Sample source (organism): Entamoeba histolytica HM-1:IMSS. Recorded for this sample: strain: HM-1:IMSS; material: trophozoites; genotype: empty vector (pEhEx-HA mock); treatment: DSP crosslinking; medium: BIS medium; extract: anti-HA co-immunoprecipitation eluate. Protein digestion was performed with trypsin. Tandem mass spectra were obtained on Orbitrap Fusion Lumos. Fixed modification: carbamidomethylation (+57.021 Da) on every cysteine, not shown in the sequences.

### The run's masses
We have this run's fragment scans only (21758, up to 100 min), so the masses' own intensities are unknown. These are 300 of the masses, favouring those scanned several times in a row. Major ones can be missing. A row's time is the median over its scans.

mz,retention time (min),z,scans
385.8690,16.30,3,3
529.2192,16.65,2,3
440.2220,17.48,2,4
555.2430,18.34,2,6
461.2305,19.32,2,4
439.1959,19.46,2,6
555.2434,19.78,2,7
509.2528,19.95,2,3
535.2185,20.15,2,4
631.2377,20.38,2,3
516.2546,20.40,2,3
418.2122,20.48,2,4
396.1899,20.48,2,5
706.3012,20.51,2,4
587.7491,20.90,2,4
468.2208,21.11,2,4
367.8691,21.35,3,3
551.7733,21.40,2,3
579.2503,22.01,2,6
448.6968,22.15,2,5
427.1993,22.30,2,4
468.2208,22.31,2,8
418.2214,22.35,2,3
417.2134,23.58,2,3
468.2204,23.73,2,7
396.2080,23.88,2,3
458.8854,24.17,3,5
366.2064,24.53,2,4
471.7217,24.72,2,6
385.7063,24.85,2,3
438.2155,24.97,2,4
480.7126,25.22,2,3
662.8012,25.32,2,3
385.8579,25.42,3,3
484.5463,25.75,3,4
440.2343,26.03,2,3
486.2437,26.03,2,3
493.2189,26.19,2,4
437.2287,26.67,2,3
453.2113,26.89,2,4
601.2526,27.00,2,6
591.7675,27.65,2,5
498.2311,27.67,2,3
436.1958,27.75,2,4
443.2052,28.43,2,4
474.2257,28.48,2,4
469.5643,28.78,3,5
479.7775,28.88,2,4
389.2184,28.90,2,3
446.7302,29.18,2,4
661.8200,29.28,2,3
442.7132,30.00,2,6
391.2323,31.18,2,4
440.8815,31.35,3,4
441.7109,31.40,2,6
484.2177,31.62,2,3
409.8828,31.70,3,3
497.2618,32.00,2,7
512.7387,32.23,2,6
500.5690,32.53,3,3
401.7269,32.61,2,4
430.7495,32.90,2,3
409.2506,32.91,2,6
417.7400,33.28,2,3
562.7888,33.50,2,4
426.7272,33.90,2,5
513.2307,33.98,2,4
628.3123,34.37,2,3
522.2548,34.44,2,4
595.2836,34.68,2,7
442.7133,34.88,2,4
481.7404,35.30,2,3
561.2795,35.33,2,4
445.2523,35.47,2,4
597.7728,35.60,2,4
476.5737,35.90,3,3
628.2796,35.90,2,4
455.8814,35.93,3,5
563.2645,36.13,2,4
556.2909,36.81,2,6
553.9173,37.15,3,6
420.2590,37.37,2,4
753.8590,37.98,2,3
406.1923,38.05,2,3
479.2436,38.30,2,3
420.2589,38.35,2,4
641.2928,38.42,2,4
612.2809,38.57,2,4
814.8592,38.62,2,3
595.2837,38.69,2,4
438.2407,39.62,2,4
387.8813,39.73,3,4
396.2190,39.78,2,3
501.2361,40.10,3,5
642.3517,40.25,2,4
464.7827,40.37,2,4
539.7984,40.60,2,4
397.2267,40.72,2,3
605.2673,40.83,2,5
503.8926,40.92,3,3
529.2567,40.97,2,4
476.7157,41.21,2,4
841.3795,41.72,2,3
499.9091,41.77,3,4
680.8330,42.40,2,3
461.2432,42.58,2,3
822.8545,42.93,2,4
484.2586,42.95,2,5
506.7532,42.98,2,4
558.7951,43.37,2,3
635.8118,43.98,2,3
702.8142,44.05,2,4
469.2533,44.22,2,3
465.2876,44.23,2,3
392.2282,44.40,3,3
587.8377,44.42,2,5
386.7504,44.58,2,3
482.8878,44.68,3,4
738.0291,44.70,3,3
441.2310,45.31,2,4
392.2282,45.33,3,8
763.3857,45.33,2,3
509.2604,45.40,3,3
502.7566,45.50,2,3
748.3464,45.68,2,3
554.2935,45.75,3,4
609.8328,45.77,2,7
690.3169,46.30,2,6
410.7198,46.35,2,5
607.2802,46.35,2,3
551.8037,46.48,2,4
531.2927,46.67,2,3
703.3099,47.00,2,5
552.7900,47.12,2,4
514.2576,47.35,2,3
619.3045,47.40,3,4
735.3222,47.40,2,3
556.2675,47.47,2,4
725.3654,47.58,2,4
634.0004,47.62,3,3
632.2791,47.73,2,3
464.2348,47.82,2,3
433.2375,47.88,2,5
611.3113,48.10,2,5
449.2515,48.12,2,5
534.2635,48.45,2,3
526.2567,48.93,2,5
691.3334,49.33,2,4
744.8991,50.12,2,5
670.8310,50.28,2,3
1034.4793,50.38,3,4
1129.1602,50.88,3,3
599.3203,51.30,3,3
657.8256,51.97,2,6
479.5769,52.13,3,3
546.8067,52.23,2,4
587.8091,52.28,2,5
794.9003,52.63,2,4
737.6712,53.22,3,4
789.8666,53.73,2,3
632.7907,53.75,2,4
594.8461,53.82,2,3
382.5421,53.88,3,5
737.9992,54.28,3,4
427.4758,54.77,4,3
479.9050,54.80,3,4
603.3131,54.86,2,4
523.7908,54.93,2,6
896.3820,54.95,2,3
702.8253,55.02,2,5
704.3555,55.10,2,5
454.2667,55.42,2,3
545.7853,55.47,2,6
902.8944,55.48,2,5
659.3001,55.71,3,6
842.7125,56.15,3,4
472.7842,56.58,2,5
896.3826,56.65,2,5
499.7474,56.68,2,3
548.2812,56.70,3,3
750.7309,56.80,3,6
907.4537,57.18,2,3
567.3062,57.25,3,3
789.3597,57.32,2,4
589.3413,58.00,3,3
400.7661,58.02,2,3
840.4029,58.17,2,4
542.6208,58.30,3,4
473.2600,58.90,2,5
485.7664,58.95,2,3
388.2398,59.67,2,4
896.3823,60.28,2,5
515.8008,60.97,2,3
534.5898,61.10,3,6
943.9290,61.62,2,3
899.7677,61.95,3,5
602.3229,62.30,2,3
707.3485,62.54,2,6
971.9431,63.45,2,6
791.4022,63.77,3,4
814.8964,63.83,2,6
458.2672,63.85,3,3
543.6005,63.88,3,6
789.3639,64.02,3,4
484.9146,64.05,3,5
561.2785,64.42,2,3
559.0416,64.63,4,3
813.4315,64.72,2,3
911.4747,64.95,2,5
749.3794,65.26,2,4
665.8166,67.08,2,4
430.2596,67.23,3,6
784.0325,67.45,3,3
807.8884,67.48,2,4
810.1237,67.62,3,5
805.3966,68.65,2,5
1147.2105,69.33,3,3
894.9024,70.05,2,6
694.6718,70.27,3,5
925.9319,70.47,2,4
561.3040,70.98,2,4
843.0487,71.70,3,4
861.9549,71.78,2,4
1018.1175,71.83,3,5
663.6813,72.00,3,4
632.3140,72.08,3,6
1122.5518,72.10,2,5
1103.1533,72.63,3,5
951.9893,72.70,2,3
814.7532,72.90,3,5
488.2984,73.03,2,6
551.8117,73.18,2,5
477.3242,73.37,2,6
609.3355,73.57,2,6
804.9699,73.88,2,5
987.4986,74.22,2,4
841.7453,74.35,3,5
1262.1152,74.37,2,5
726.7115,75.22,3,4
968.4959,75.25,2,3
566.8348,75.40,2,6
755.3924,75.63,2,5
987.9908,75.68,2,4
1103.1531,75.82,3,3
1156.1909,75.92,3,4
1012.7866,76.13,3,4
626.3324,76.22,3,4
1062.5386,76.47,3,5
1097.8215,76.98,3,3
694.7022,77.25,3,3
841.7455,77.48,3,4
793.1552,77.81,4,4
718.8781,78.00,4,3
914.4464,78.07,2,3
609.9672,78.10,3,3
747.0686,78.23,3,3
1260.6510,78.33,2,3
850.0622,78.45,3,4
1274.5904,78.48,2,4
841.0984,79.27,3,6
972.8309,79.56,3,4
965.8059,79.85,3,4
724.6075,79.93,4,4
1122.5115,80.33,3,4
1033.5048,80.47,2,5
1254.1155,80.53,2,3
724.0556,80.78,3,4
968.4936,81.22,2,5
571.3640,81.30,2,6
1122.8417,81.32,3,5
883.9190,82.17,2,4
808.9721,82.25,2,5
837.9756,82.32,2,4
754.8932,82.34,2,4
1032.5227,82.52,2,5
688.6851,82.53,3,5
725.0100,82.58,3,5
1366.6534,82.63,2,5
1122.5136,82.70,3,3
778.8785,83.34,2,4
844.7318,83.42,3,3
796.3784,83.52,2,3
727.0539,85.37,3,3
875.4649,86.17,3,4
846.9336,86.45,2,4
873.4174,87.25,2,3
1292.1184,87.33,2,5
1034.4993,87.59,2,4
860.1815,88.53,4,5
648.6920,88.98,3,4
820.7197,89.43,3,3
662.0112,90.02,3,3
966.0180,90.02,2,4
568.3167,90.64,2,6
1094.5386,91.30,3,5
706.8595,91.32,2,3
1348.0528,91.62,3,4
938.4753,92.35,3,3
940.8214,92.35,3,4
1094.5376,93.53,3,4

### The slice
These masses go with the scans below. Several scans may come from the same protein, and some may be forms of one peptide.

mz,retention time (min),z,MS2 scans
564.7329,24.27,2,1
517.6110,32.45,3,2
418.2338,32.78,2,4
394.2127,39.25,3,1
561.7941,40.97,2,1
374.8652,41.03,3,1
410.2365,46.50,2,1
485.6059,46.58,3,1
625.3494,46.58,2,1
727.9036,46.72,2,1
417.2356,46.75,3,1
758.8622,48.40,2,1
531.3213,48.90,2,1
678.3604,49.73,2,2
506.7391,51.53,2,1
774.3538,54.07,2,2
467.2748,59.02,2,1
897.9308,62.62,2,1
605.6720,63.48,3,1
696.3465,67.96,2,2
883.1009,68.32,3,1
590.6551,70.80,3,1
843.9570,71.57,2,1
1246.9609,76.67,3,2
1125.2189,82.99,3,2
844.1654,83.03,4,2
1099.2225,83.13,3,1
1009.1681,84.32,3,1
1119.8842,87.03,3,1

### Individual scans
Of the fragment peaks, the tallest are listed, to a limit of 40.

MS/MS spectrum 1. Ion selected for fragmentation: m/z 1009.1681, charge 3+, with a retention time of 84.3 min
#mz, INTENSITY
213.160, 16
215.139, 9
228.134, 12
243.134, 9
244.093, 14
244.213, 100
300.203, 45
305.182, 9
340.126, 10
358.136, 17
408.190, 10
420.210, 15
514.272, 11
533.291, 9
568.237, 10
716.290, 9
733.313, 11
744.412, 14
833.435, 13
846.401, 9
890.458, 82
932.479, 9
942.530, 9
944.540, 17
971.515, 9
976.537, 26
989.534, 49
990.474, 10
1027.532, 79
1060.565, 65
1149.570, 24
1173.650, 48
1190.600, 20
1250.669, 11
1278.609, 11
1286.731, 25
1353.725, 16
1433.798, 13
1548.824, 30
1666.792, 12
Likeliest peptide: VLLNCAGVFASQVSEM[Oxidation]LYPADFHITAR
Conf.: about even
Source protein: NAD(FAD)-dependent dehydrogenase, putative (EHI_099700, C4M6H3), if the peptide is right
Marked peaks: 213.16: b2, 514.27: y9²⁺, 744.41: y6, 1027.53: y9, 1149.57: y20²⁺, 1190.60: y10, 1666.79: y14
Likely also present: ENNIDFLLAVGGGSVIDGTK, charge 2, m/z 1010.02; its peaks: 244.09: b2, 305.18: y3, 358.14: b3, 420.21: y4, 533.29: y5, 733.31: b6, 833.44: y9, 846.40: b7, 890.46: y10, 989.53: y11, 1060.57: y12, 1173.65: y13, 1286.73: y14, 1433.80: y15, 1548.82: y16

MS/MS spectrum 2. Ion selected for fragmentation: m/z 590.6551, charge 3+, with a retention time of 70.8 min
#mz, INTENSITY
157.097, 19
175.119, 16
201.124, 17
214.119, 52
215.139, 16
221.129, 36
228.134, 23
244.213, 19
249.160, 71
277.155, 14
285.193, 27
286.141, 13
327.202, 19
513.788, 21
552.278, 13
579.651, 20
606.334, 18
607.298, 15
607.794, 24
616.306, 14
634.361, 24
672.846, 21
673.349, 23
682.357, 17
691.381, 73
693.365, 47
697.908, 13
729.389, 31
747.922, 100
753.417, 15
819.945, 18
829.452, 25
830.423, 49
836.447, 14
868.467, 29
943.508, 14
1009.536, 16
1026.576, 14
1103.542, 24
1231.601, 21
Likeliest peptide: VGGVLLQCIHSGFGLGR
Conf.: almost certain
Source protein: NAD(FAD)-dependent dehydrogenase, putative (EHI_099700, C4M6H3)
Marked peaks: 157.10: b2, 175.12: y1, 214.12: b3, 228.13: internal GLG, 327.20: internal GGVL, 552.28: y10²⁺, 606.33: y6, 607.30: y11-H2O²⁺, 607.79: y11-NH3²⁺, 616.31: y11²⁺, 672.85: y12²⁺, 673.35: y12²⁺ M+1, 693.37: y7, 729.39: y13²⁺, 830.42: y8, 943.51: y9, 1103.54: y10, 1231.60: y11

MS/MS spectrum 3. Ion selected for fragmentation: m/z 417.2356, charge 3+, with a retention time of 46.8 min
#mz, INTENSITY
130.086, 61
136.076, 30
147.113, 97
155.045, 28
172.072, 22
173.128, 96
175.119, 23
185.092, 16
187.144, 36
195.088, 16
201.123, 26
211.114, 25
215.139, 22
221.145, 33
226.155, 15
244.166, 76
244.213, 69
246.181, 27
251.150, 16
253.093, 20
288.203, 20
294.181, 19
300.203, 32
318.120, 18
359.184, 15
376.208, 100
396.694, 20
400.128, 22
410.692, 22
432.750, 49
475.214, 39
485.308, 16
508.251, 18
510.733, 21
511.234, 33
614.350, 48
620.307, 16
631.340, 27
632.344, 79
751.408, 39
Likeliest peptide: GNTLIHELQPK
Conf.: almost certain
Source protein: NAD(FAD)-dependent dehydrogenase, putative (EHI_099700, C4M6H3)
Marked peaks: 130.09: y1-NH3, 147.11: y1, 155.05: b2-NH3, 172.07: b2, 226.16: y2-H2O, 244.17: y2, 376.21: y6²⁺, 432.75: y7²⁺, 485.31: y4, 508.25: internal HELQ, 614.35: y5, 751.41: y6

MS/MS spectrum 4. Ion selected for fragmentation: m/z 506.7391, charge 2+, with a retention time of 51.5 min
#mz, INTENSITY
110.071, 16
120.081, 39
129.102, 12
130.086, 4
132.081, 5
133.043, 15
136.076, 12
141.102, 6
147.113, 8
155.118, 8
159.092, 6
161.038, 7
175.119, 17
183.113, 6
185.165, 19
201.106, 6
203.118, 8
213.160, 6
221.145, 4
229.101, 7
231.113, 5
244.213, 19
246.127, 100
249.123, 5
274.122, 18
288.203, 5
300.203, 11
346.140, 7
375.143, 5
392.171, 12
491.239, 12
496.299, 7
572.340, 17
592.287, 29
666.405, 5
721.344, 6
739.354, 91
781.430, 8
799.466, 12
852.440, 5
Likeliest peptide: CIFTVGCR
Conf.: almost certain
Source protein: NAD(FAD)-dependent dehydrogenase, putative (EHI_099700, C4M6H3)
Marked peaks: 120.08: imm F, 133.04: a1, 175.12: y1, 231.11: internal FT-H2O, 249.12: internal FT, 274.12: b2, 375.14: y3-NH3, 392.17: y3, 491.24: y4, 592.29: y5, 721.34: y6-H2O, 739.35: y6, 852.44: y7

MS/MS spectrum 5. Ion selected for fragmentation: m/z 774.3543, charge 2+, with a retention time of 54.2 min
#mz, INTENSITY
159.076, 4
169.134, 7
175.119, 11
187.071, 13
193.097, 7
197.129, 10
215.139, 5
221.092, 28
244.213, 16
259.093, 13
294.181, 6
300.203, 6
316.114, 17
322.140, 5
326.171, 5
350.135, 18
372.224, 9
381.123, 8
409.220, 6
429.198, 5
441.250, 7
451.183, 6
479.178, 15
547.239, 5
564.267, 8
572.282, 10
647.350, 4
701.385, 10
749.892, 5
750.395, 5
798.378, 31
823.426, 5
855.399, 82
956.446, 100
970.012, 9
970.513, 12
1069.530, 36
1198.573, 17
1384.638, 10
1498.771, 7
Likeliest peptide: YGEELTGPEYAYR
Conf.: almost certain
Source protein: NAD(FAD)-dependent dehydrogenase, putative (EHI_099700, C4M6H3)
Marked peaks: 159.08: internal TG, 175.12: y1, 187.07: internal GE, 193.10: a2, 197.13: internal LT-H2O, 215.14: internal LT, 221.09: b2, 259.09: internal EE, 316.11: internal GEE, 322.14: a3, 350.14: b3, 409.22: y3, 429.20: internal GEEL, 451.18: a4, 479.18: b4, 572.28: y4, 798.38: y6, 855.40: y7, 956.45: y8, 1069.53: y9, 1198.57: y10, 1384.64: y12

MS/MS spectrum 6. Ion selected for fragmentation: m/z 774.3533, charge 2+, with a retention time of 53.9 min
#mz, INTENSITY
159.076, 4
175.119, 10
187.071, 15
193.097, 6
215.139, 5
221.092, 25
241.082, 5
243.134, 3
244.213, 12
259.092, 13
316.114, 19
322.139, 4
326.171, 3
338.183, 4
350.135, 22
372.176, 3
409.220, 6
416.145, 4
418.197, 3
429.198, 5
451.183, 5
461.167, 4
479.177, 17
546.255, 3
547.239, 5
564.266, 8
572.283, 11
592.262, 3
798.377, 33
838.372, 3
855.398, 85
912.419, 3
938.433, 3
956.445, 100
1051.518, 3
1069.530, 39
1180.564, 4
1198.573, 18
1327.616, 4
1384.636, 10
The same precursor as scan 5 and at about the same time. Shared peaks include that scan's y3, y4, y6, y7, y8, y9, y10 and y12.
Likeliest peptide: YGEELTGPEYAYR
Conf.: almost certain
Source protein: NAD(FAD)-dependent dehydrogenase, putative (EHI_099700, C4M6H3)
Marked peaks: 159.08: internal TG, 175.12: y1, 187.07: internal GE, 193.10: a2, 215.14: internal LT, 221.09: b2, 241.08: internal EE-H2O, 243.13: internal EL, 259.09: internal EE, 316.11: internal GEE, 322.14: a3, 338.18: y2, 350.14: b3, 372.18: internal EEL, 409.22: y3, 429.20: internal GEEL, 451.18: a4, 461.17: b4-H2O, 479.18: b4, 564.27: a5, 572.28: y4, 592.26: b5, 798.38: y6, 838.37: y7-NH3, 855.40: y7, 938.43: y8-H2O, 956.45: y8, 1051.52: y9-H2O, 1069.53: y9, 1180.56: y10-H2O, 1198.57: y10, 1327.62: y11, 1384.64: y12

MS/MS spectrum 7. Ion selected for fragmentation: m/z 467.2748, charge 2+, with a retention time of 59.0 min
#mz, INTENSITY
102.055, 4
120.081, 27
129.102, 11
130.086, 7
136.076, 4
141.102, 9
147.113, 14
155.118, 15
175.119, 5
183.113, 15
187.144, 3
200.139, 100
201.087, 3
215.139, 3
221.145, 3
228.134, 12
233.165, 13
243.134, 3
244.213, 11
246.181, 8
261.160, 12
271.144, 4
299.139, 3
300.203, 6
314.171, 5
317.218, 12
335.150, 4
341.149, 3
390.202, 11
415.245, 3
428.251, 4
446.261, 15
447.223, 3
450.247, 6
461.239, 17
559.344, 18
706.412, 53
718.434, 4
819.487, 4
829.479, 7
Likeliest peptide: NIFIEAVK
Conf.: almost certain
Source protein: NAD(FAD)-dependent dehydrogenase, putative (EHI_099700, C4M6H3)
Marked peaks: 102.06: imm E, 120.08: imm F, 129.10: y1-H2O, 130.09: y1-NH3, 147.11: y1, 200.14: a2, 201.09: internal EA, 215.14: internal IE-CO, 228.13: b2, 233.17: internal IF-CO, 243.13: internal IE, 246.18: y2, 261.16: internal IF, 314.17: internal IEA, 317.22: y3, 390.20: internal FIE, 428.25: y4-H2O, 446.26: y4, 461.24: internal FIEA, 559.34: y5, 706.41: y6

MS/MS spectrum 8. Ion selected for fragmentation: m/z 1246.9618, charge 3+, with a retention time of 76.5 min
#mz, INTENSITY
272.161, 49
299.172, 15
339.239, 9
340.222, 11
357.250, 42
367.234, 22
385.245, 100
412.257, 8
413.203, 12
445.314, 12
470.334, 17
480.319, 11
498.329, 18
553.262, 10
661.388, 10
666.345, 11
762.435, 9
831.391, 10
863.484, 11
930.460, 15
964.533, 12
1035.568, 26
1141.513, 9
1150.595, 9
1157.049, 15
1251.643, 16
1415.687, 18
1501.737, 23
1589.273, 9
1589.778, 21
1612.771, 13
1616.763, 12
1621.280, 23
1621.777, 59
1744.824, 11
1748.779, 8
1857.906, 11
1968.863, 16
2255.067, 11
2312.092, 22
Likeliest peptide: GTLIIPTVDGTIM[Oxidation]VGPNADIQDSYTDATTTSEGLKK
Conf.: highly likely
Source protein: NAD(FAD)-dependent dehydrogenase, putative (EHI_099700, C4M6H3)
Marked peaks: 272.16: b3, 357.25: a4, 367.23: b4-H2O, 385.25: b4, 413.20: internal PTVD, 445.31: y4, 470.33: a5, 480.32: b5-H2O, 498.33: b5, 661.39: y6, 762.44: y7, 863.48: y8, 964.53: y9, 1035.57: y10, 1150.60: y11, 1251.64: y12, 1501.74: y14, 1589.27: y31-CH4SO²⁺, 1589.78: y31-CH4SO²⁺ M+1, 1612.77: y31-NH3²⁺, 1616.76: y15, 1621.28: y31²⁺, 1621.78: y31²⁺ M+1, 1744.82: y16, 1857.91: y17, 2255.07: y21, 2312.09: y22

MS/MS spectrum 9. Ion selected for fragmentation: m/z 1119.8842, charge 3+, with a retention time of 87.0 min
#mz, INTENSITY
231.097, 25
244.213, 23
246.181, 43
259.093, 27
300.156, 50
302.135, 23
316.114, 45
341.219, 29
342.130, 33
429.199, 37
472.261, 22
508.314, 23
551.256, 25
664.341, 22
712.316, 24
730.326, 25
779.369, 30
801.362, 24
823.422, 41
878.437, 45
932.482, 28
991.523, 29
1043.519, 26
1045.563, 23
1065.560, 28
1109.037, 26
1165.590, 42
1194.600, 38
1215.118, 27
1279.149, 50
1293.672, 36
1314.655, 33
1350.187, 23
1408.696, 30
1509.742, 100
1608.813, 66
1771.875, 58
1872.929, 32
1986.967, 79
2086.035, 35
Likeliest peptide: LGEETEAAGAVLMVNTYVTDVENKGEEYVVK
Conf.: almost certain
Source protein: NAD(FAD)-dependent dehydrogenase, putative (EHI_099700, C4M6H3)
Marked peaks: 231.10: internal ET, 246.18: y2, 259.09: internal EE, 300.16: b3, 302.14: internal TEA, 316.11: internal GEE, 341.22: internal GAVL, 429.20: b4, 508.31: y4, 712.32: b7-H2O, 730.33: b7, 801.36: b8, 823.42: y7, 1043.52: y18²⁺, 1065.56: y9, 1109.04: y19²⁺, 1165.59: y20²⁺, 1194.60: y10, 1215.12: y21²⁺, 1279.15: y23²⁺, 1293.67: y11, 1314.66: y24²⁺, 1350.19: y25²⁺, 1408.70: y12, 1509.74: y13, 1608.81: y14, 1771.88: y15, 1872.93: y16, 1986.97: y17, 2086.04: y18

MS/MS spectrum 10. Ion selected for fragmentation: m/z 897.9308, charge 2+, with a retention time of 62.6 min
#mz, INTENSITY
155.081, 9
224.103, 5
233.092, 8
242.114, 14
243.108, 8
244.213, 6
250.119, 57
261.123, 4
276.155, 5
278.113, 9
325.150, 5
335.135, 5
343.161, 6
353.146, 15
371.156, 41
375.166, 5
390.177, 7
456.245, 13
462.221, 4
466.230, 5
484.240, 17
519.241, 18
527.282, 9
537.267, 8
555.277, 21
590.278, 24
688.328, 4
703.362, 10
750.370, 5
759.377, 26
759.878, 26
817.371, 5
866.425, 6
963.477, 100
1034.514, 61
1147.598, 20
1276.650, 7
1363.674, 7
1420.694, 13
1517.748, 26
Likeliest peptide: NYPGSEIAPYIAGGEEK
Conf.: almost certain
Source protein: NAD(FAD)-dependent dehydrogenase, putative (EHI_099700, C4M6H3)
Marked peaks: 155.08: internal PG, 224.10: internal PGS-H2O, 242.11: internal PGS, 250.12: a2, 261.12: internal YP, 276.16: y2, 278.11: b2, 371.16: internal PGSE, 375.17: b3, 462.22: y4, 484.24: internal PGSEI, 519.24: y5, 555.28: internal PGSEIA, 590.28: y6, 703.36: y7, 750.37: y15-H2O²⁺, 759.38: y15²⁺, 759.88: y15²⁺ M+1, 866.43: y8, 963.48: y9, 1034.51: y10, 1147.60: y11, 1276.65: y12, 1363.67: y13, 1420.69: y14, 1517.75: y15

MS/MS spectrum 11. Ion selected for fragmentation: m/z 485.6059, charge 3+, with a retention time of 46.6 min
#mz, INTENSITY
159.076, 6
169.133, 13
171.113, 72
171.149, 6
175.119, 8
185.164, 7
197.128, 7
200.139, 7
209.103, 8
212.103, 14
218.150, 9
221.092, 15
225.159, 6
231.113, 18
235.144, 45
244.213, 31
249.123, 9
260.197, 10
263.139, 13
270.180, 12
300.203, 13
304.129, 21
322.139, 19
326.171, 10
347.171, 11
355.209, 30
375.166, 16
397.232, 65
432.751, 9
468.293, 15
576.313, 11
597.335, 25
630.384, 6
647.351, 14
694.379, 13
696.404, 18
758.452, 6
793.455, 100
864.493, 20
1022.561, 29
Likeliest peptide: AVVYGTAPVEIHAK
Conf.: almost certain
Source protein: NAD(FAD)-dependent dehydrogenase, putative (EHI_099700, C4M6H3)
Marked peaks: 159.08: internal GT, 169.13: internal PV-CO, 171.11: b2, 197.13: internal PV, 200.14: y2-H2O, 209.10: internal HA, 218.15: y2, 221.09: internal YG, 235.14: internal VY-CO, 263.14: internal VY, 270.18: b3, 304.13: internal YGT-H2O, 322.14: internal YGT, 326.17: internal PVE, 355.21: y3, 397.23: y7²⁺, 432.75: y8²⁺, 468.29: y4, 576.31: internal PVEIH, 597.34: y5, 647.35: internal PVEIHA, 696.40: y6, 793.46: y7, 864.49: y8, 1022.56: y10

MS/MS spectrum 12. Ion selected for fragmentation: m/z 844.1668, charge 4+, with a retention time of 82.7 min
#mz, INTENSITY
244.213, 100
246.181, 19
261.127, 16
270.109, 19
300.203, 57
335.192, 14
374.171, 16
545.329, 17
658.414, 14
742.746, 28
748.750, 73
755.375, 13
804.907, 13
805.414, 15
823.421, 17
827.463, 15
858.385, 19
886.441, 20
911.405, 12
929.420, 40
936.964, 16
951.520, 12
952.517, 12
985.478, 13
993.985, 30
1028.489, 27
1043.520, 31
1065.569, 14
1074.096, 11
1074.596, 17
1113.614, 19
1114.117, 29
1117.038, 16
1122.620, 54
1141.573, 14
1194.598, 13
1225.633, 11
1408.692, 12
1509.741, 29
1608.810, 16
Compared with scan 9, the neutral mass is about 16.01 Da heavier. The peaks in common include scan 9's y2, y7, y10, y12, y13, y14 and y18²⁺. Moved by the same mass, divided by the ion's charge: that scan's y19²⁺ to 1117.04.
Likeliest peptide: LGEETEAAGAVLM[Oxidation]VNTYVTDVENKGEEYVVK
Conf.: almost certain
Source protein: NAD(FAD)-dependent dehydrogenase, putative (EHI_099700, C4M6H3)
Marked peaks: 246.18: y2, 261.13: internal LM[Oxidation], 755.38: y13²⁺, 804.91: y14²⁺, 805.41: y7-H2O, 823.42: y7, 858.39: b9, 886.44: y15²⁺, 911.41: b10-H2O, 929.42: b10, 936.96: y16²⁺, 951.52: y8, 952.52: y8 M+1, 985.48: y17-NH3²⁺, 993.99: y17²⁺, 1028.49: b11, 1043.52: y18²⁺, 1117.04: y19²⁺, 1141.57: b12, 1194.60: y10, 1408.69: y12, 1509.74: y13, 1608.81: y14

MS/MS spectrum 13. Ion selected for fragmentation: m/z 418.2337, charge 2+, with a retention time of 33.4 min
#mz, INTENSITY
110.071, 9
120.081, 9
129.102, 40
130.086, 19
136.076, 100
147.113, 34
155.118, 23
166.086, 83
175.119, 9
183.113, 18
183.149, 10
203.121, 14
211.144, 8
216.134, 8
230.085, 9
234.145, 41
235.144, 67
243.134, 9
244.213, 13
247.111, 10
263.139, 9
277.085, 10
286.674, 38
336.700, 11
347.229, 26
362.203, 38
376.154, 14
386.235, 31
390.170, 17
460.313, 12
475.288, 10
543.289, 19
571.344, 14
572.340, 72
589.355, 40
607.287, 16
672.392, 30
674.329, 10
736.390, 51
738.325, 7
Likeliest peptide: VM[Oxidation]EILSK
Conf.: almost certain
Source protein: NAD(FAD)-dependent dehydrogenase, putative (EHI_099700, C4M6H3)
Marked peaks: 129.10: y1-H2O, 130.09: y1-NH3, 147.11: y1, 183.11: b2-CH4SO, 216.13: y2-H2O, 234.15: y2, 247.11: b2, 347.23: y3, 376.15: b3, 386.24: precursor-CH4SO²⁺, 390.17: internal M[Oxidation]EI, 460.31: y4, 571.34: y5-H2O, 589.36: y5, 672.39: y6-CH4SO, 736.39: y6

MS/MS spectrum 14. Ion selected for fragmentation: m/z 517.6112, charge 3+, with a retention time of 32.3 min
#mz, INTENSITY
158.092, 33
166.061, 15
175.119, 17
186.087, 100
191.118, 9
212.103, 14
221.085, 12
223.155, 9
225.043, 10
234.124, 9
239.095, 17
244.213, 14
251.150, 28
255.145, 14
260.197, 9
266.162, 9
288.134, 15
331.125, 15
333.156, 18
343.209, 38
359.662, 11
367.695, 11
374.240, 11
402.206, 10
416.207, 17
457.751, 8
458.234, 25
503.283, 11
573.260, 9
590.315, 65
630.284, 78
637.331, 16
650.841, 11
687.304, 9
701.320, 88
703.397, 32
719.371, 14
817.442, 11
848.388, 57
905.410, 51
Likeliest peptide: IHKEEPNLSENIK
Conf.: almost certain
Source protein: NAD(FAD)-dependent dehydrogenase, putative (EHI_099700, C4M6H3)
Marked peaks: 223.16: a2, 251.15: b2, 260.20: y2, 331.13: internal SEN, 367.70: b6²⁺, 374.24: y3, 416.21: b7-NH3²⁺, 457.75: y8²⁺, 503.28: y4, 590.32: y5, 637.33: b5, 650.84: y11²⁺, 703.40: y6, 719.37: y12²⁺, 817.44: y7

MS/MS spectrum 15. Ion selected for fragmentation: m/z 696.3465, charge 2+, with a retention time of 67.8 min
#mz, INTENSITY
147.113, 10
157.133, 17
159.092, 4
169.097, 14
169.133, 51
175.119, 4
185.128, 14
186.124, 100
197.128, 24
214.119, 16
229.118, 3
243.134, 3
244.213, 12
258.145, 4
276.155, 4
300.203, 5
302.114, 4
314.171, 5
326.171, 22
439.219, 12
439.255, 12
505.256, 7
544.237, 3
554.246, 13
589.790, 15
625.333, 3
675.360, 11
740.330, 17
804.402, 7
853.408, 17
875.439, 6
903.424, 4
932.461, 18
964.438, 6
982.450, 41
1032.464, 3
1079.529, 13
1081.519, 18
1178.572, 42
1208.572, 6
Likeliest peptide: NVPVELWDYEK
Conf.: almost certain
Source protein: NAD(FAD)-dependent dehydrogenase, putative (EHI_099700, C4M6H3)
Marked peaks: 147.11: y1, 159.09: imm W, 169.13: internal VP-CO, 186.12: a2, 197.13: internal VP, 214.12: b2, 229.12: internal VE, 243.13: internal EL, 258.15: y2-H2O, 276.16: y2, 302.11: internal WD, 326.17: internal PVE, 439.22: y3, 439.26: internal PVEL, 544.24: internal ELWD, 554.25: y4, 589.79: y9²⁺, 625.33: internal PVELW, 740.33: y5, 853.41: y6, 964.44: y7-H2O, 982.45: y7, 1081.52: y8, 1178.57: y9

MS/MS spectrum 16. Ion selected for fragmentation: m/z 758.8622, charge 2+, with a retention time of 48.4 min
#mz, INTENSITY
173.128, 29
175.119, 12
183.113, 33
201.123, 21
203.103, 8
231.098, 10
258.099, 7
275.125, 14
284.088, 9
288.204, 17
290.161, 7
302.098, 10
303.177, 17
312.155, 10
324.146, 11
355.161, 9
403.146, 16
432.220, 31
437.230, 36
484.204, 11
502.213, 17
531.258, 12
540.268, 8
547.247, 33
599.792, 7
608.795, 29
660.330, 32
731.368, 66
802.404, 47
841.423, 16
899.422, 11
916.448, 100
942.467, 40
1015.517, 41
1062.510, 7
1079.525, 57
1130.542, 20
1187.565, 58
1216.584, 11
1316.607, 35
Likeliest peptide: VTEGDVNAAIDEGAR
Conf.: highly likely
Source protein: NAD(FAD)-dependent dehydrogenase, putative (EHI_099700, C4M6H3)
Marked peaks: 173.13: a2, 175.12: y1, 183.11: b2-H2O, 201.12: b2, 203.10: internal TE-CO, 231.10: internal TE, 284.09: internal EGD-H2O, 302.10: internal EGD, 303.18: y3, 312.16: b3-H2O, 403.15: internal TEGD, 432.22: y4, 484.20: b5-H2O, 502.21: b5, 547.25: y5, 660.33: y6, 731.37: y7, 802.40: y8, 899.42: y9-NH3, 916.45: y9, 1015.52: y10, 1130.54: y11, 1187.57: y12, 1316.61: y13

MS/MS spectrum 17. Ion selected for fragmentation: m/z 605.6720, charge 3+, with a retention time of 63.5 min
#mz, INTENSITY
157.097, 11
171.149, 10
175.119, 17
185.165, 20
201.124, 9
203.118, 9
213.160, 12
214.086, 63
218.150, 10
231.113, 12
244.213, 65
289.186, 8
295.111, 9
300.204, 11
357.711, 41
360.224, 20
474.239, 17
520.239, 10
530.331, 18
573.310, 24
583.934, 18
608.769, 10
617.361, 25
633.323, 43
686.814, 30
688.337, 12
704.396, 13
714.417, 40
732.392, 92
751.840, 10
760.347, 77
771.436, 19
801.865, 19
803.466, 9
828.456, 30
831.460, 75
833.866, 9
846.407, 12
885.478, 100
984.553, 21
Likeliest peptide: KEFDIVVVGGGPSGLAAAK
Conf.: almost certain
Source protein: NAD(FAD)-dependent dehydrogenase, putative (EHI_099700, C4M6H3)
Marked peaks: 157.10: internal VG, 185.17: internal IV-CO, 201.12: y2-NH3, 213.16: internal IV, 218.15: y2, 289.19: y3, 357.71: y8²⁺, 360.22: y4, 520.24: b4, 530.33: y6, 617.36: y7, 633.32: b5, 704.40: a6, 714.42: y8, 732.39: b6, 771.44: y9, 803.47: a7, 828.46: y10, 831.46: b7, 885.48: y11, 984.55: y12

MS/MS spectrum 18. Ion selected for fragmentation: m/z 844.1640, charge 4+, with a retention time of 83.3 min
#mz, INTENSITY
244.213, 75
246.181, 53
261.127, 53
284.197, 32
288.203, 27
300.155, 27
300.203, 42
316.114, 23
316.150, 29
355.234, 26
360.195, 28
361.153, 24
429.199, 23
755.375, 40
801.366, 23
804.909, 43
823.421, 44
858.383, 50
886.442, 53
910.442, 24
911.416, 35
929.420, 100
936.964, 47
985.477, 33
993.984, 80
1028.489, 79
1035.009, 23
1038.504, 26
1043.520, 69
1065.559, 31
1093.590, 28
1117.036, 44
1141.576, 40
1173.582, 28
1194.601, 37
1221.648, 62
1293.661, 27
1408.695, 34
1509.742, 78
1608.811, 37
Same precursor as scan 12. The peaks in common include that scan's y13²⁺, y14, y14²⁺, y15²⁺, y16²⁺, y17²⁺, y18²⁺ and y19²⁺.
Likeliest peptide: LGEETEAAGAVLM[Oxidation]VNTYVTDVENKGEEYVVK
Conf.: almost certain
Source protein: NAD(FAD)-dependent dehydrogenase, putative (EHI_099700, C4M6H3)
Marked peaks: 246.18: y2, 261.13: internal LM[Oxidation], 284.20: internal AVL, 300.16: b3, 316.11: internal GEE, 316.15: internal VTD, 360.20: internal VLM[Oxidation], 361.15: internal M[Oxidation]VN, 429.20: b4, 755.38: y13²⁺, 801.37: b8, 804.91: y14²⁺, 823.42: y7, 858.38: b9, 886.44: y15²⁺, 911.42: b10-H2O, 929.42: b10, 936.96: y16²⁺, 985.48: y17-NH3²⁺, 993.98: y17²⁺, 1028.49: b11, 1035.01: y18-NH3²⁺, 1043.52: y18²⁺, 1065.56: y9, 1117.04: y19²⁺, 1141.58: b12, 1173.58: y20²⁺, 1194.60: y10, 1293.66: y11, 1408.70: y12, 1509.74: y13, 1608.81: y14

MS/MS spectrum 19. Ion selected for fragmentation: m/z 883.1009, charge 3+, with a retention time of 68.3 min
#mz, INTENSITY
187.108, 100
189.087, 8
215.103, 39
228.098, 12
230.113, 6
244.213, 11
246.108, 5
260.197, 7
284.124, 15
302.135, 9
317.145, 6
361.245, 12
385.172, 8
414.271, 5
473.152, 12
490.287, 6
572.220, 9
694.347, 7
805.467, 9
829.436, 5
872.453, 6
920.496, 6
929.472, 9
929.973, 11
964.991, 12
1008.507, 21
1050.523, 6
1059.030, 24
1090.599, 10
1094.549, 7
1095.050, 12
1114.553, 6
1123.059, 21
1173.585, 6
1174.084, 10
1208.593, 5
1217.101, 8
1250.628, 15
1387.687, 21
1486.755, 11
Likeliest peptide: DVSTGATSANSGIVHCGIDTTLETLK
Conf.: almost certain
Source protein: NAD(FAD)-dependent dehydrogenase, putative (EHI_099700, C4M6H3)
Marked peaks: 187.11: a2, 189.09: internal ST, 215.10: b2, 228.10: internal STG-H2O, 230.11: internal TGA, 246.11: internal STG, 260.20: y2, 284.12: b3-H2O, 302.14: b3, 317.15: internal STGA, 361.25: y3, 385.17: b4-H2O, 490.29: y4, 694.35: y12²⁺, 805.47: y7, 872.45: y16²⁺, 920.50: y8, 929.47: y17²⁺, 929.97: y17²⁺ M+1, 964.99: y18²⁺, 1008.51: y19²⁺, 1050.52: y20-NH3²⁺, 1059.03: y20²⁺, 1090.60: y10, 1094.55: y21²⁺, 1095.05: y21²⁺ M+1, 1114.55: y22-NH3²⁺, 1123.06: y22²⁺, 1173.59: y23²⁺, 1174.08: y23²⁺ M+1, 1208.59: y24-NH3²⁺, 1217.10: y24²⁺, 1250.63: y11, 1387.69: y12, 1486.76: y13

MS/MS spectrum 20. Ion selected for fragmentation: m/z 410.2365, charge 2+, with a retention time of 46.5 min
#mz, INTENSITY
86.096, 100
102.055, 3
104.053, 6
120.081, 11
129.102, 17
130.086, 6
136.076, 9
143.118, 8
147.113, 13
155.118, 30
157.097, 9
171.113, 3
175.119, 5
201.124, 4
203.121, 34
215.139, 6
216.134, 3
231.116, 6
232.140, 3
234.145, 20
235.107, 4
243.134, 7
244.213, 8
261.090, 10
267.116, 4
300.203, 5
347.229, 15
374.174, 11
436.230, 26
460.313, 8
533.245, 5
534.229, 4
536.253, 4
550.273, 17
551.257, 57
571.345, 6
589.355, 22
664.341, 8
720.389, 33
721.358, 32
Against scan 13, the neutral mass is about 15.99 Da lighter. Shared peaks include that scan's y1, y2, y3, y4 and y5. Moved by the same mass: that scan's b2 to 231.12, y6 to 720.39.
Likeliest peptide: VMEILSK
Conf.: almost certain
Source protein: NAD(FAD)-dependent dehydrogenase, putative (EHI_099700, C4M6H3)
Marked peaks: 86.10: imm L/I, 102.06: imm E, 104.05: imm M, 129.10: y1-H2O, 130.09: y1-NH3, 147.11: y1, 201.12: internal LS, 203.12: a2, 215.14: internal EI-CO, 216.13: y2-H2O, 231.12: b2, 234.15: y2, 243.13: internal EI, 261.09: internal ME, 347.23: y3, 374.17: internal MEI, 460.31: y4, 571.35: y5-H2O, 589.36: y5, 720.39: y6

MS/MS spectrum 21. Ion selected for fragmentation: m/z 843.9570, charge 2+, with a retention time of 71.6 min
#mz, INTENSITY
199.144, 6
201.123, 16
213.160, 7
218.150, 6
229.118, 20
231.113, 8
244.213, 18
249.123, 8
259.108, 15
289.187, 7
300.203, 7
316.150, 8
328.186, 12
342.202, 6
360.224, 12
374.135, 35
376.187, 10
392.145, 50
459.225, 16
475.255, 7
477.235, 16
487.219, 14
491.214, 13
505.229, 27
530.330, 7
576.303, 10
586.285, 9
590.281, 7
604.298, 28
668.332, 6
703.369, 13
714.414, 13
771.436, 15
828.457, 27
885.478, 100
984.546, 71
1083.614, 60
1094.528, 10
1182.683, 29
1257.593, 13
Against scan 17, the neutral mass is about 128.09 Da lighter. The peaks in common include scan 17's y3, y4, y6, y8, y9, y10, y11 and y12. Shifted by that mass: that scan's b4 to 392.15 (b3 here), b5 to 505.23 (b4 here), b6 to 604.30 (b5 here), b7 to 703.37 (b6 here).
Likeliest peptide: EFDIVVVGGGPSGLAAAK
Conf.: almost certain
Source protein: NAD(FAD)-dependent dehydrogenase, putative (EHI_099700, C4M6H3)
Marked peaks: 199.14: internal VV, 201.12: y2-NH3, 213.16: internal IV, 218.15: y2, 229.12: internal DI, 249.12: a2, 259.11: b2-H2O, 289.19: y3, 328.19: internal DIV, 360.22: y4, 374.14: b3-H2O, 376.19: internal FDI, 392.15: b3, 475.26: internal FDIV, 477.24: a4, 487.22: b4-H2O, 505.23: b4, 530.33: y6, 576.30: a5, 586.29: b5-H2O, 604.30: b5, 703.37: b6, 714.41: y8, 771.44: y9, 828.46: y10, 885.48: y11, 984.55: y12, 1083.61: y13, 1182.68: y14

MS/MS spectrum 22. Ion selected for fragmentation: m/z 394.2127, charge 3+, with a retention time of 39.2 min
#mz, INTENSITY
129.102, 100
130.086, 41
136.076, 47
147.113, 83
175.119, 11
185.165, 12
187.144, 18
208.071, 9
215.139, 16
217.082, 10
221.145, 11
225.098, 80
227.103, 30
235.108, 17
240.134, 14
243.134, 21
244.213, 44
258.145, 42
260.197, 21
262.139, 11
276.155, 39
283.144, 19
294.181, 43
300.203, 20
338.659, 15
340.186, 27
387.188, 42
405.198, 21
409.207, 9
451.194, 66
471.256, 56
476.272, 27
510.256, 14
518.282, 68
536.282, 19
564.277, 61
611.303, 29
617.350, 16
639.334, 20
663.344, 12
Likeliest peptide: SHPEIVLEEK
Conf.: almost certain
Source protein: NAD(FAD)-dependent dehydrogenase, putative (EHI_099700, C4M6H3)
Marked peaks: 129.10: y1-H2O, 130.09: y1-NH3, 147.11: y1, 215.14: internal EI-CO, 225.10: b2, 227.10: internal PE, 243.13: internal EI, 258.15: y2-H2O, 276.16: y2, 340.19: internal PEI, 387.19: y3-H2O, 405.20: y3, 451.19: b4, 518.28: y4, 536.28: a5, 564.28: b5, 617.35: y5, 663.34: b6

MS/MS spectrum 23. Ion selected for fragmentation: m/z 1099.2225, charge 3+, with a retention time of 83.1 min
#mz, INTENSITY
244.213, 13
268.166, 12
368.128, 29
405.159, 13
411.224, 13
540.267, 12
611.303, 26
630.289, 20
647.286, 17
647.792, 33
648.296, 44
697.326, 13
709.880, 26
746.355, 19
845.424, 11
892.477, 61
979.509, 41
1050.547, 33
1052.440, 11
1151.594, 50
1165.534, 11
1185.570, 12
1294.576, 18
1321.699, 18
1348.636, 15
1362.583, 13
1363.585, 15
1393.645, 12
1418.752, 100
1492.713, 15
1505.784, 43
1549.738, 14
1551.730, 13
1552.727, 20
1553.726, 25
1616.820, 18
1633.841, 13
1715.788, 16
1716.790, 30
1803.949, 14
Likeliest peptide: ENEKFPCFIEVVGIQSPGLTASPAIAEYTK
Conf.: almost certain
Source protein: NAD(FAD)-dependent dehydrogenase, putative (EHI_099700, C4M6H3)
Marked peaks: 268.17: internal PGL, 405.16: internal FPC, 411.22: y3, 540.27: y4, 611.30: y5, 630.29: b5-H2O, 647.29: internal PCFIE, 647.79: b10²⁺, 648.30: b5, 697.33: b11²⁺, 709.88: y14²⁺, 746.36: internal PCFIEV, 892.48: y8, 979.51: y9, 1050.55: y10, 1151.59: y11, 1165.53: b9, 1294.58: b10, 1321.70: y13, 1393.65: b11, 1418.75: y14, 1492.71: b12, 1505.78: y15, 1549.74: b13, 1616.82: y16-NH3, 1633.84: y16, 1803.95: y18

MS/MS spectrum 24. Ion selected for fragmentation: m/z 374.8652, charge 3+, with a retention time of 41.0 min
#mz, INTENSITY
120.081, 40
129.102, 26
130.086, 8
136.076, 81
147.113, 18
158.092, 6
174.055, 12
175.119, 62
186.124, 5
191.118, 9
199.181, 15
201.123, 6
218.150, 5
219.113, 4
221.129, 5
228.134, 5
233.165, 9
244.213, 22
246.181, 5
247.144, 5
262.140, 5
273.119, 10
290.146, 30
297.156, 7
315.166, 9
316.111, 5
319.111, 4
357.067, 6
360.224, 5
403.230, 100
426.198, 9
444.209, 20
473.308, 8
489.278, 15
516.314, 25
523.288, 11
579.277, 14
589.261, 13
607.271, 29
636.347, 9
Likeliest peptide: KGEEYLLDR
Conf.: almost certain
Source protein: NAD(FAD)-dependent dehydrogenase, putative (EHI_099700, C4M6H3)
Marked peaks: 136.08: imm Y, 158.09: y1-NH3, 175.12: y1, 186.12: b2, 273.12: y2-NH3, 290.15: y2, 297.16: b3-H2O, 315.17: b3, 403.23: y3, 426.20: b4-H2O, 444.21: b4, 516.31: y4, 579.28: a5, 589.26: b5-H2O, 607.27: b5

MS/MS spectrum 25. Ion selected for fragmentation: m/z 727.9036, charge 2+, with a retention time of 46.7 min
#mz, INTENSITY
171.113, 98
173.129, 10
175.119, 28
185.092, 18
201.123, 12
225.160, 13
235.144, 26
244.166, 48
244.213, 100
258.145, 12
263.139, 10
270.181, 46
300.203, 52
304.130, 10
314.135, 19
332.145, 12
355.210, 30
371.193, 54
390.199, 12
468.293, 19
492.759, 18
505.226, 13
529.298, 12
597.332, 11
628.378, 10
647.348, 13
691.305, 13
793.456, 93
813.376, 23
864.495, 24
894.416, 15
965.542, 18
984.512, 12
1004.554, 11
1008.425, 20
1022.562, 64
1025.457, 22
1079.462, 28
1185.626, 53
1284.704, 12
Same neutral mass as scan 11, at another charge and at about the same time. The peaks in common include scan 11's b2, b3, y3, y4, y5, y7, y8 and y10.
Likeliest peptide: AVVYGTAPVEIHAK
Conf.: almost certain
Source protein: NAD(FAD)-dependent dehydrogenase, putative (EHI_099700, C4M6H3)
Marked peaks: 171.11: b2, 201.12: y2-NH3, 235.14: internal VY-CO, 263.14: internal VY, 270.18: b3, 355.21: y3, 468.29: y4, 597.33: y5, 647.35: internal PVEIHA, 793.46: y7, 864.50: y8, 965.54: y9, 1004.55: y10-H2O, 1022.56: y10, 1185.63: y11, 1284.70: y12

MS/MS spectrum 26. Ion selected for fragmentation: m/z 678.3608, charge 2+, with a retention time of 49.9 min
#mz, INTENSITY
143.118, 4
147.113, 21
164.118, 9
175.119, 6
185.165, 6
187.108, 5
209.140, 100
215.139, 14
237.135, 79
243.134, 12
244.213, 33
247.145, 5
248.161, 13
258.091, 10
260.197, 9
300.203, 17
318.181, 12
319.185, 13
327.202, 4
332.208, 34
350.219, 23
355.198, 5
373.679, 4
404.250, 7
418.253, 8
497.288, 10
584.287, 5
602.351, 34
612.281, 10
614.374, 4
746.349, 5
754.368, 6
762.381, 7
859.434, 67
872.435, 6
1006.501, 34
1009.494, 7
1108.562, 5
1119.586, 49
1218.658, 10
Likeliest peptide: HVIFPCPTGVTK
Conf.: almost certain
Source protein: NAD(FAD)-dependent dehydrogenase, putative (EHI_099700, C4M6H3)
Marked peaks: 147.11: y1, 209.14: a2, 237.14: b2, 248.16: y2, 258.09: internal PC, 332.21: b3-H2O, 350.22: b3, 355.20: internal PTGV, 404.25: y4, 497.29: b4, 602.35: y6, 612.28: internal PCPTGV, 754.37: b6, 762.38: y7, 859.43: y8, 1006.50: y9, 1009.49: b9, 1108.56: b10, 1119.59: y10, 1218.66: y11

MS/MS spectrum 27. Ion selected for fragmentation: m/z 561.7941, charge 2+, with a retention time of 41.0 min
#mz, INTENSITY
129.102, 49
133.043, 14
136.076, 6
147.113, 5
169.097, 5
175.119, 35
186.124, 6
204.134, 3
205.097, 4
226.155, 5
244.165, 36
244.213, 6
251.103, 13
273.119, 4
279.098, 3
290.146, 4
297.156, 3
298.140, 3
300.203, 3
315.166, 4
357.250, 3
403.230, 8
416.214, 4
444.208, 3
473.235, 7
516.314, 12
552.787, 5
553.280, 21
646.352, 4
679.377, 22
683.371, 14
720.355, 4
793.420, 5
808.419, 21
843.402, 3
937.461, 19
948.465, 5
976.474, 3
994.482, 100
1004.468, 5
The same neutral mass as scan 24, at another charge and at about the same time. Shared peaks include that scan's b2, b3, b4, y1, y2, y3 and y4.
Likeliest peptide: KGEEYLLDR
Conf.: almost certain
Source protein: NAD(FAD)-dependent dehydrogenase, putative (EHI_099700, C4M6H3)
Marked peaks: 136.08: imm Y, 169.10: b2-NH3, 175.12: y1, 186.12: b2, 273.12: y2-NH3, 290.15: y2, 297.16: b3-H2O, 298.14: b3-NH3, 315.17: b3, 403.23: y3, 416.21: a4, 444.21: b4, 516.31: y4, 552.79: precursor-H2O²⁺, 553.28: precursor-NH3²⁺, 679.38: y5, 720.36: b6, 808.42: y6, 937.46: y7, 948.47: b8, 976.47: y8-H2O, 994.48: y8

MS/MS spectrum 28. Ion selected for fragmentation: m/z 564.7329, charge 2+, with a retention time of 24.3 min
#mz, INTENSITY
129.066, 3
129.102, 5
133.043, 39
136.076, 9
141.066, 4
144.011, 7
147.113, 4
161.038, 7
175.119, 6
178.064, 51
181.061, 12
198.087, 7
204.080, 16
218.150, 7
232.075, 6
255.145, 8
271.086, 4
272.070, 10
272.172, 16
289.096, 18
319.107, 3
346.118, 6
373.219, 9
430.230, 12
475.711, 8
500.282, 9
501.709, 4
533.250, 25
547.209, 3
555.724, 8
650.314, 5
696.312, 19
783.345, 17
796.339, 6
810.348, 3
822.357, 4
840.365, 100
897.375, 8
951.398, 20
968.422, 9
Likeliest peptide: CQGSYCTPR
Conf.: almost certain
Source protein: NAD(FAD)-dependent dehydrogenase, putative (EHI_099700, C4M6H3)
Marked peaks: 133.04: a1, 136.08: imm Y, 175.12: y1, 255.15: y2-NH3, 271.09: b2-H2O, 272.07: b2-NH3, 272.17: y2, 289.10: b2, 346.12: b3, 373.22: y3, 475.71: y8-H2O²⁺, 533.25: y4, 555.72: precursor-H2O²⁺, 696.31: y5, 783.35: y6, 822.36: y7-H2O, 840.37: y7, 951.40: y8-NH3, 968.42: y8
Likely also present: CASCGYPDAK, charge 2, m/z 564.73; its peaks: 147.11: y1, 218.15: y2, 232.08: b2, 319.11: b3, 430.23: y4, 650.31: y6, 810.35: y7, 897.38: y8

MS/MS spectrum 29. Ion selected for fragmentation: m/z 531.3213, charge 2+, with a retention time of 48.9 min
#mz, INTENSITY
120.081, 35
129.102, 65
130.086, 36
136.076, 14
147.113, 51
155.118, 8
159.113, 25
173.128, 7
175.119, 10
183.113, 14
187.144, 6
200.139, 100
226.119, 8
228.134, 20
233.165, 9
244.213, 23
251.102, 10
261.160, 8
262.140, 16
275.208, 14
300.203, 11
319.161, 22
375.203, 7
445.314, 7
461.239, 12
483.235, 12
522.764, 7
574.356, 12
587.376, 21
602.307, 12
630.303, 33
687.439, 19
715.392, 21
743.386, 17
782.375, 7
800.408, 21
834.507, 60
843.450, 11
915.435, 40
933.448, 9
Against scan 7, the neutral mass is about 128.09 Da heavier. Recurring here: that scan's b2 and y1. Shifted by that mass: that scan's y3 to 445.31 (y4 here), y4 to 574.36 (y5 here), y5 to 687.44 (y6 here), y6 to 834.51 (y7 here).
Likeliest peptide: NIFIEAVKK
Conf.: almost certain
Source protein: NAD(FAD)-dependent dehydrogenase, putative (EHI_099700, C4M6H3)
Marked peaks: 120.08: imm F, 129.10: y1-H2O, 130.09: y1-NH3, 147.11: y1, 200.14: a2, 228.13: b2, 233.17: internal IF-CO, 261.16: internal IF, 275.21: y2, 375.20: b3, 445.31: y4, 461.24: internal FIEA, 574.36: y5, 687.44: y6, 834.51: y7
Likely also present: RYYFLGDK, charge 2, m/z 531.27; its peaks: 262.14: y2, 319.16: y3, 483.24: b3, 630.30: b4, 743.39: b5, 800.41: b6, 915.44: b7

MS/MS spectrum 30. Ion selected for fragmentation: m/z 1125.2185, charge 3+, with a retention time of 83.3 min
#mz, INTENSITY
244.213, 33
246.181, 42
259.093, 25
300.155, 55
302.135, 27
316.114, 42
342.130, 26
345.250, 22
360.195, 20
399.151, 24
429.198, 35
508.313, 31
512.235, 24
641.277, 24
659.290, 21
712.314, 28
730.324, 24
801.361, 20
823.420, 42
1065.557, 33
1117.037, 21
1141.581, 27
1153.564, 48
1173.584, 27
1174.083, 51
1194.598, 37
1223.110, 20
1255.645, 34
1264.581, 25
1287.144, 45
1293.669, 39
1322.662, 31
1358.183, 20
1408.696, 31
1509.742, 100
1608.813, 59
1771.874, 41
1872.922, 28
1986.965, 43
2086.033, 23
Same neutral mass as scan 12, at another charge. The peaks in common include that scan's b12, y2, y7, y10, y12, y13, y14 and y19²⁺.
Likeliest peptide: LGEETEAAGAVLM[Oxidation]VNTYVTDVENKGEEYVVK
Conf.: almost certain
Source protein: NAD(FAD)-dependent dehydrogenase, putative (EHI_099700, C4M6H3)
Marked peaks: 246.18: y2, 259.09: internal EE, 300.16: b3, 302.14: internal TEA, 316.11: internal GEE, 345.25: y3, 360.20: internal VLM[Oxidation], 429.20: b4, 508.31: y4, 512.24: b5-H2O, 641.28: b6-H2O, 659.29: b6, 712.31: b7-H2O, 730.32: b7, 801.36: b8, 823.42: y7, 1065.56: y9, 1117.04: y19²⁺, 1141.58: b12, 1173.58: y20²⁺, 1174.08: y20²⁺ M+1, 1194.60: y10, 1223.11: y21²⁺, 1287.14: y23²⁺, 1293.67: y11, 1322.66: y24²⁺, 1358.18: y25²⁺, 1408.70: y12, 1509.74: y13, 1608.81: y14, 1771.87: y15, 1872.92: y16, 1986.97: y17, 2086.03: y18

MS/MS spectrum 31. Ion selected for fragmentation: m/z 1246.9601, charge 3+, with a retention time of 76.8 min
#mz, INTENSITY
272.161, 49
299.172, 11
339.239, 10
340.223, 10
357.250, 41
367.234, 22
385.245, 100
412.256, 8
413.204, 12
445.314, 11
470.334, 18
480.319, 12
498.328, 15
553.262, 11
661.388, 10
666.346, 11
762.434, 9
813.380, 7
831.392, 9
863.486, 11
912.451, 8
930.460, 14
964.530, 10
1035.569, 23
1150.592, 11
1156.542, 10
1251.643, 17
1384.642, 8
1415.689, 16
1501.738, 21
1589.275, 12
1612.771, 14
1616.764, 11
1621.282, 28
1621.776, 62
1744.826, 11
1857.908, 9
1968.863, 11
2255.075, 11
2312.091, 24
The same precursor as scan 8 and at about the same time. The peaks in common include that scan's y12, y14, y15, y16, y17, y21, y22 and y31²⁺.
Likeliest peptide: GTLIIPTVDGTIM[Oxidation]VGPNADIQDSYTDATTTSEGLKK
Conf.: highly likely
Source protein: NAD(FAD)-dependent dehydrogenase, putative (EHI_099700, C4M6H3)
Marked peaks: 272.16: b3, 357.25: a4, 367.23: b4-H2O, 385.25: b4, 413.20: internal PTVD, 445.31: y4, 470.33: a5, 480.32: b5-H2O, 498.33: b5, 661.39: y6, 762.43: y7, 863.49: y8, 964.53: y9, 1035.57: y10, 1150.59: y11, 1156.54: y22²⁺, 1251.64: y12, 1501.74: y14, 1589.28: y31-CH4SO²⁺, 1612.77: y31-NH3²⁺, 1616.76: y15, 1621.28: y31²⁺, 1621.78: y31²⁺ M+1, 1744.83: y16, 1857.91: y17, 2255.08: y21, 2312.09: y22

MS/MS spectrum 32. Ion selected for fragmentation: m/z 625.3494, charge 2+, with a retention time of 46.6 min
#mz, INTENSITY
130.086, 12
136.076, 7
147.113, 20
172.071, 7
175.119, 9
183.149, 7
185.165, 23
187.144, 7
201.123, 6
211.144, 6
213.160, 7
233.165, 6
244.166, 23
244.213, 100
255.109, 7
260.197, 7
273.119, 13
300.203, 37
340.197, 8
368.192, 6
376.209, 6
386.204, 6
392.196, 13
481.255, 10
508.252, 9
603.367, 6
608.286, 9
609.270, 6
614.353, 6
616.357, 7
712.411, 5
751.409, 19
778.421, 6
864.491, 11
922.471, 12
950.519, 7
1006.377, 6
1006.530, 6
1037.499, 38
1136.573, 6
The same neutral mass as scan 3, in a different charge state and at about the same time. Recurring here: scan 3's b2, y1, y2, y5, y6 and y6²⁺.
Likeliest peptide: GNTLIHELQPK
Conf.: almost certain
Source protein: NAD(FAD)-dependent dehydrogenase, putative (EHI_099700, C4M6H3)
Marked peaks: 130.09: y1-NH3, 147.11: y1, 172.07: b2, 244.17: y2, 255.11: b3-H2O, 273.12: b3, 368.19: b4-H2O, 376.21: y6²⁺, 386.20: b4, 508.25: internal HELQ, 614.35: y5, 751.41: y6, 864.49: y7, 1006.53: b9

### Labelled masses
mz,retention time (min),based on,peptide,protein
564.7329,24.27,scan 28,CQGSYCTPR,"NAD(FAD)-dependent dehydrogenase, putative (C4M6H3)"
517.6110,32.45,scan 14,IHKEEPNLSENIK,"NAD(FAD)-dependent dehydrogenase, putative (C4M6H3)"
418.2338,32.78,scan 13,VM[Oxidation]EILSK,"NAD(FAD)-dependent dehydrogenase, putative (C4M6H3)"
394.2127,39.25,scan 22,SHPEIVLEEK,"NAD(FAD)-dependent dehydrogenase, putative (C4M6H3)"
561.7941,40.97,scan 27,KGEEYLLDR,"NAD(FAD)-dependent dehydrogenase, putative (C4M6H3)"
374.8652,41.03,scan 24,KGEEYLLDR,"NAD(FAD)-dependent dehydrogenase, putative (C4M6H3)"
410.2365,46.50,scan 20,VMEILSK,"NAD(FAD)-dependent dehydrogenase, putative (C4M6H3)"
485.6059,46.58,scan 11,AVVYGTAPVEIHAK,"NAD(FAD)-dependent dehydrogenase, putative (C4M6H3)"
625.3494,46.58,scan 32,GNTLIHELQPK,"NAD(FAD)-dependent dehydrogenase, putative (C4M6H3)"
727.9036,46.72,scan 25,AVVYGTAPVEIHAK,"NAD(FAD)-dependent dehydrogenase, putative (C4M6H3)"
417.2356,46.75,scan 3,GNTLIHELQPK,"NAD(FAD)-dependent dehydrogenase, putative (C4M6H3)"
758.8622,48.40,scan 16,VTEGDVNAAIDEGAR,"NAD(FAD)-dependent dehydrogenase, putative (C4M6H3)"
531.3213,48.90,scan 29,NIFIEAVKK,"NAD(FAD)-dependent dehydrogenase, putative (C4M6H3)"
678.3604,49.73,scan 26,HVIFPCPTGVTK,"NAD(FAD)-dependent dehydrogenase, putative (C4M6H3)"
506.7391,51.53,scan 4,CIFTVGCR,"NAD(FAD)-dependent dehydrogenase, putative (C4M6H3)"
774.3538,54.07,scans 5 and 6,YGEELTGPEYAYR,"NAD(FAD)-dependent dehydrogenase, putative (C4M6H3)"
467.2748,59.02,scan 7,NIFIEAVK,"NAD(FAD)-dependent dehydrogenase, putative (C4M6H3)"
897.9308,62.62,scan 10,NYPGSEIAPYIAGGEEK,"NAD(FAD)-dependent dehydrogenase, putative (C4M6H3)"
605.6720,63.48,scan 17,KEFDIVVVGGGPSGLAAAK,"NAD(FAD)-dependent dehydrogenase, putative (C4M6H3)"
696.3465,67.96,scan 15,NVPVELWDYEK,"NAD(FAD)-dependent dehydrogenase, putative (C4M6H3)"
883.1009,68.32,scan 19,DVSTGATSANSGIVHCGIDTTLETLK,"NAD(FAD)-dependent dehydrogenase, putative (C4M6H3)"
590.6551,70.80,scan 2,VGGVLLQCIHSGFGLGR,"NAD(FAD)-dependent dehydrogenase, putative (C4M6H3)"
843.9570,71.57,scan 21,EFDIVVVGGGPSGLAAAK,"NAD(FAD)-dependent dehydrogenase, putative (C4M6H3)"
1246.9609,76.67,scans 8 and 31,GTLIIPTVDGTIM[Oxidation]VGPNADIQDSYTDATTTSEGLKK,"NAD(FAD)-dependent dehydrogenase, putative (C4M6H3)"
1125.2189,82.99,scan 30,LGEETEAAGAVLM[Oxidation]VNTYVTDVENKGEEYVVK,"NAD(FAD)-dependent dehydrogenase, putative (C4M6H3)"
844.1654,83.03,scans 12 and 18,LGEETEAAGAVLM[Oxidation]VNTYVTDVENKGEEYVVK,"NAD(FAD)-dependent dehydrogenase, putative (C4M6H3)"
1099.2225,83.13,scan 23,ENEKFPCFIEVVGIQSPGLTASPAIAEYTK,"NAD(FAD)-dependent dehydrogenase, putative (C4M6H3)"
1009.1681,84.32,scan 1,VLLNCAGVFASQVSEM[Oxidation]LYPADFHITAR (uncertain),"NAD(FAD)-dependent dehydrogenase, putative (C4M6H3), if the peptide is right"
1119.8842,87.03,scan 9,LGEETEAAGAVLMVNTYVTDVENKGEEYVVK,"NAD(FAD)-dependent dehydrogenase, putative (C4M6H3)"

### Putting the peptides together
- Scans 2, 3, 4, 5, 6, 7, 8, 9, 10, 11, 12, 13, 14, 15, 16, 17, 18, 19, 20, 21, 22, 23, 24, 25, 26, 27, 28, 29, 30, 31 and 32: 22 peptides of NAD(FAD)-dependent dehydrogenase, putative (EHI_099700, C4M6H3). These scans cover residues 38-63, 70-80, 114-137, 225-233, 241-288, 326-374, 414-428, 444-459, 471-487, 516-534, 554-628 and 630-637 of its 1066 residues. Scan 1 may belong here too.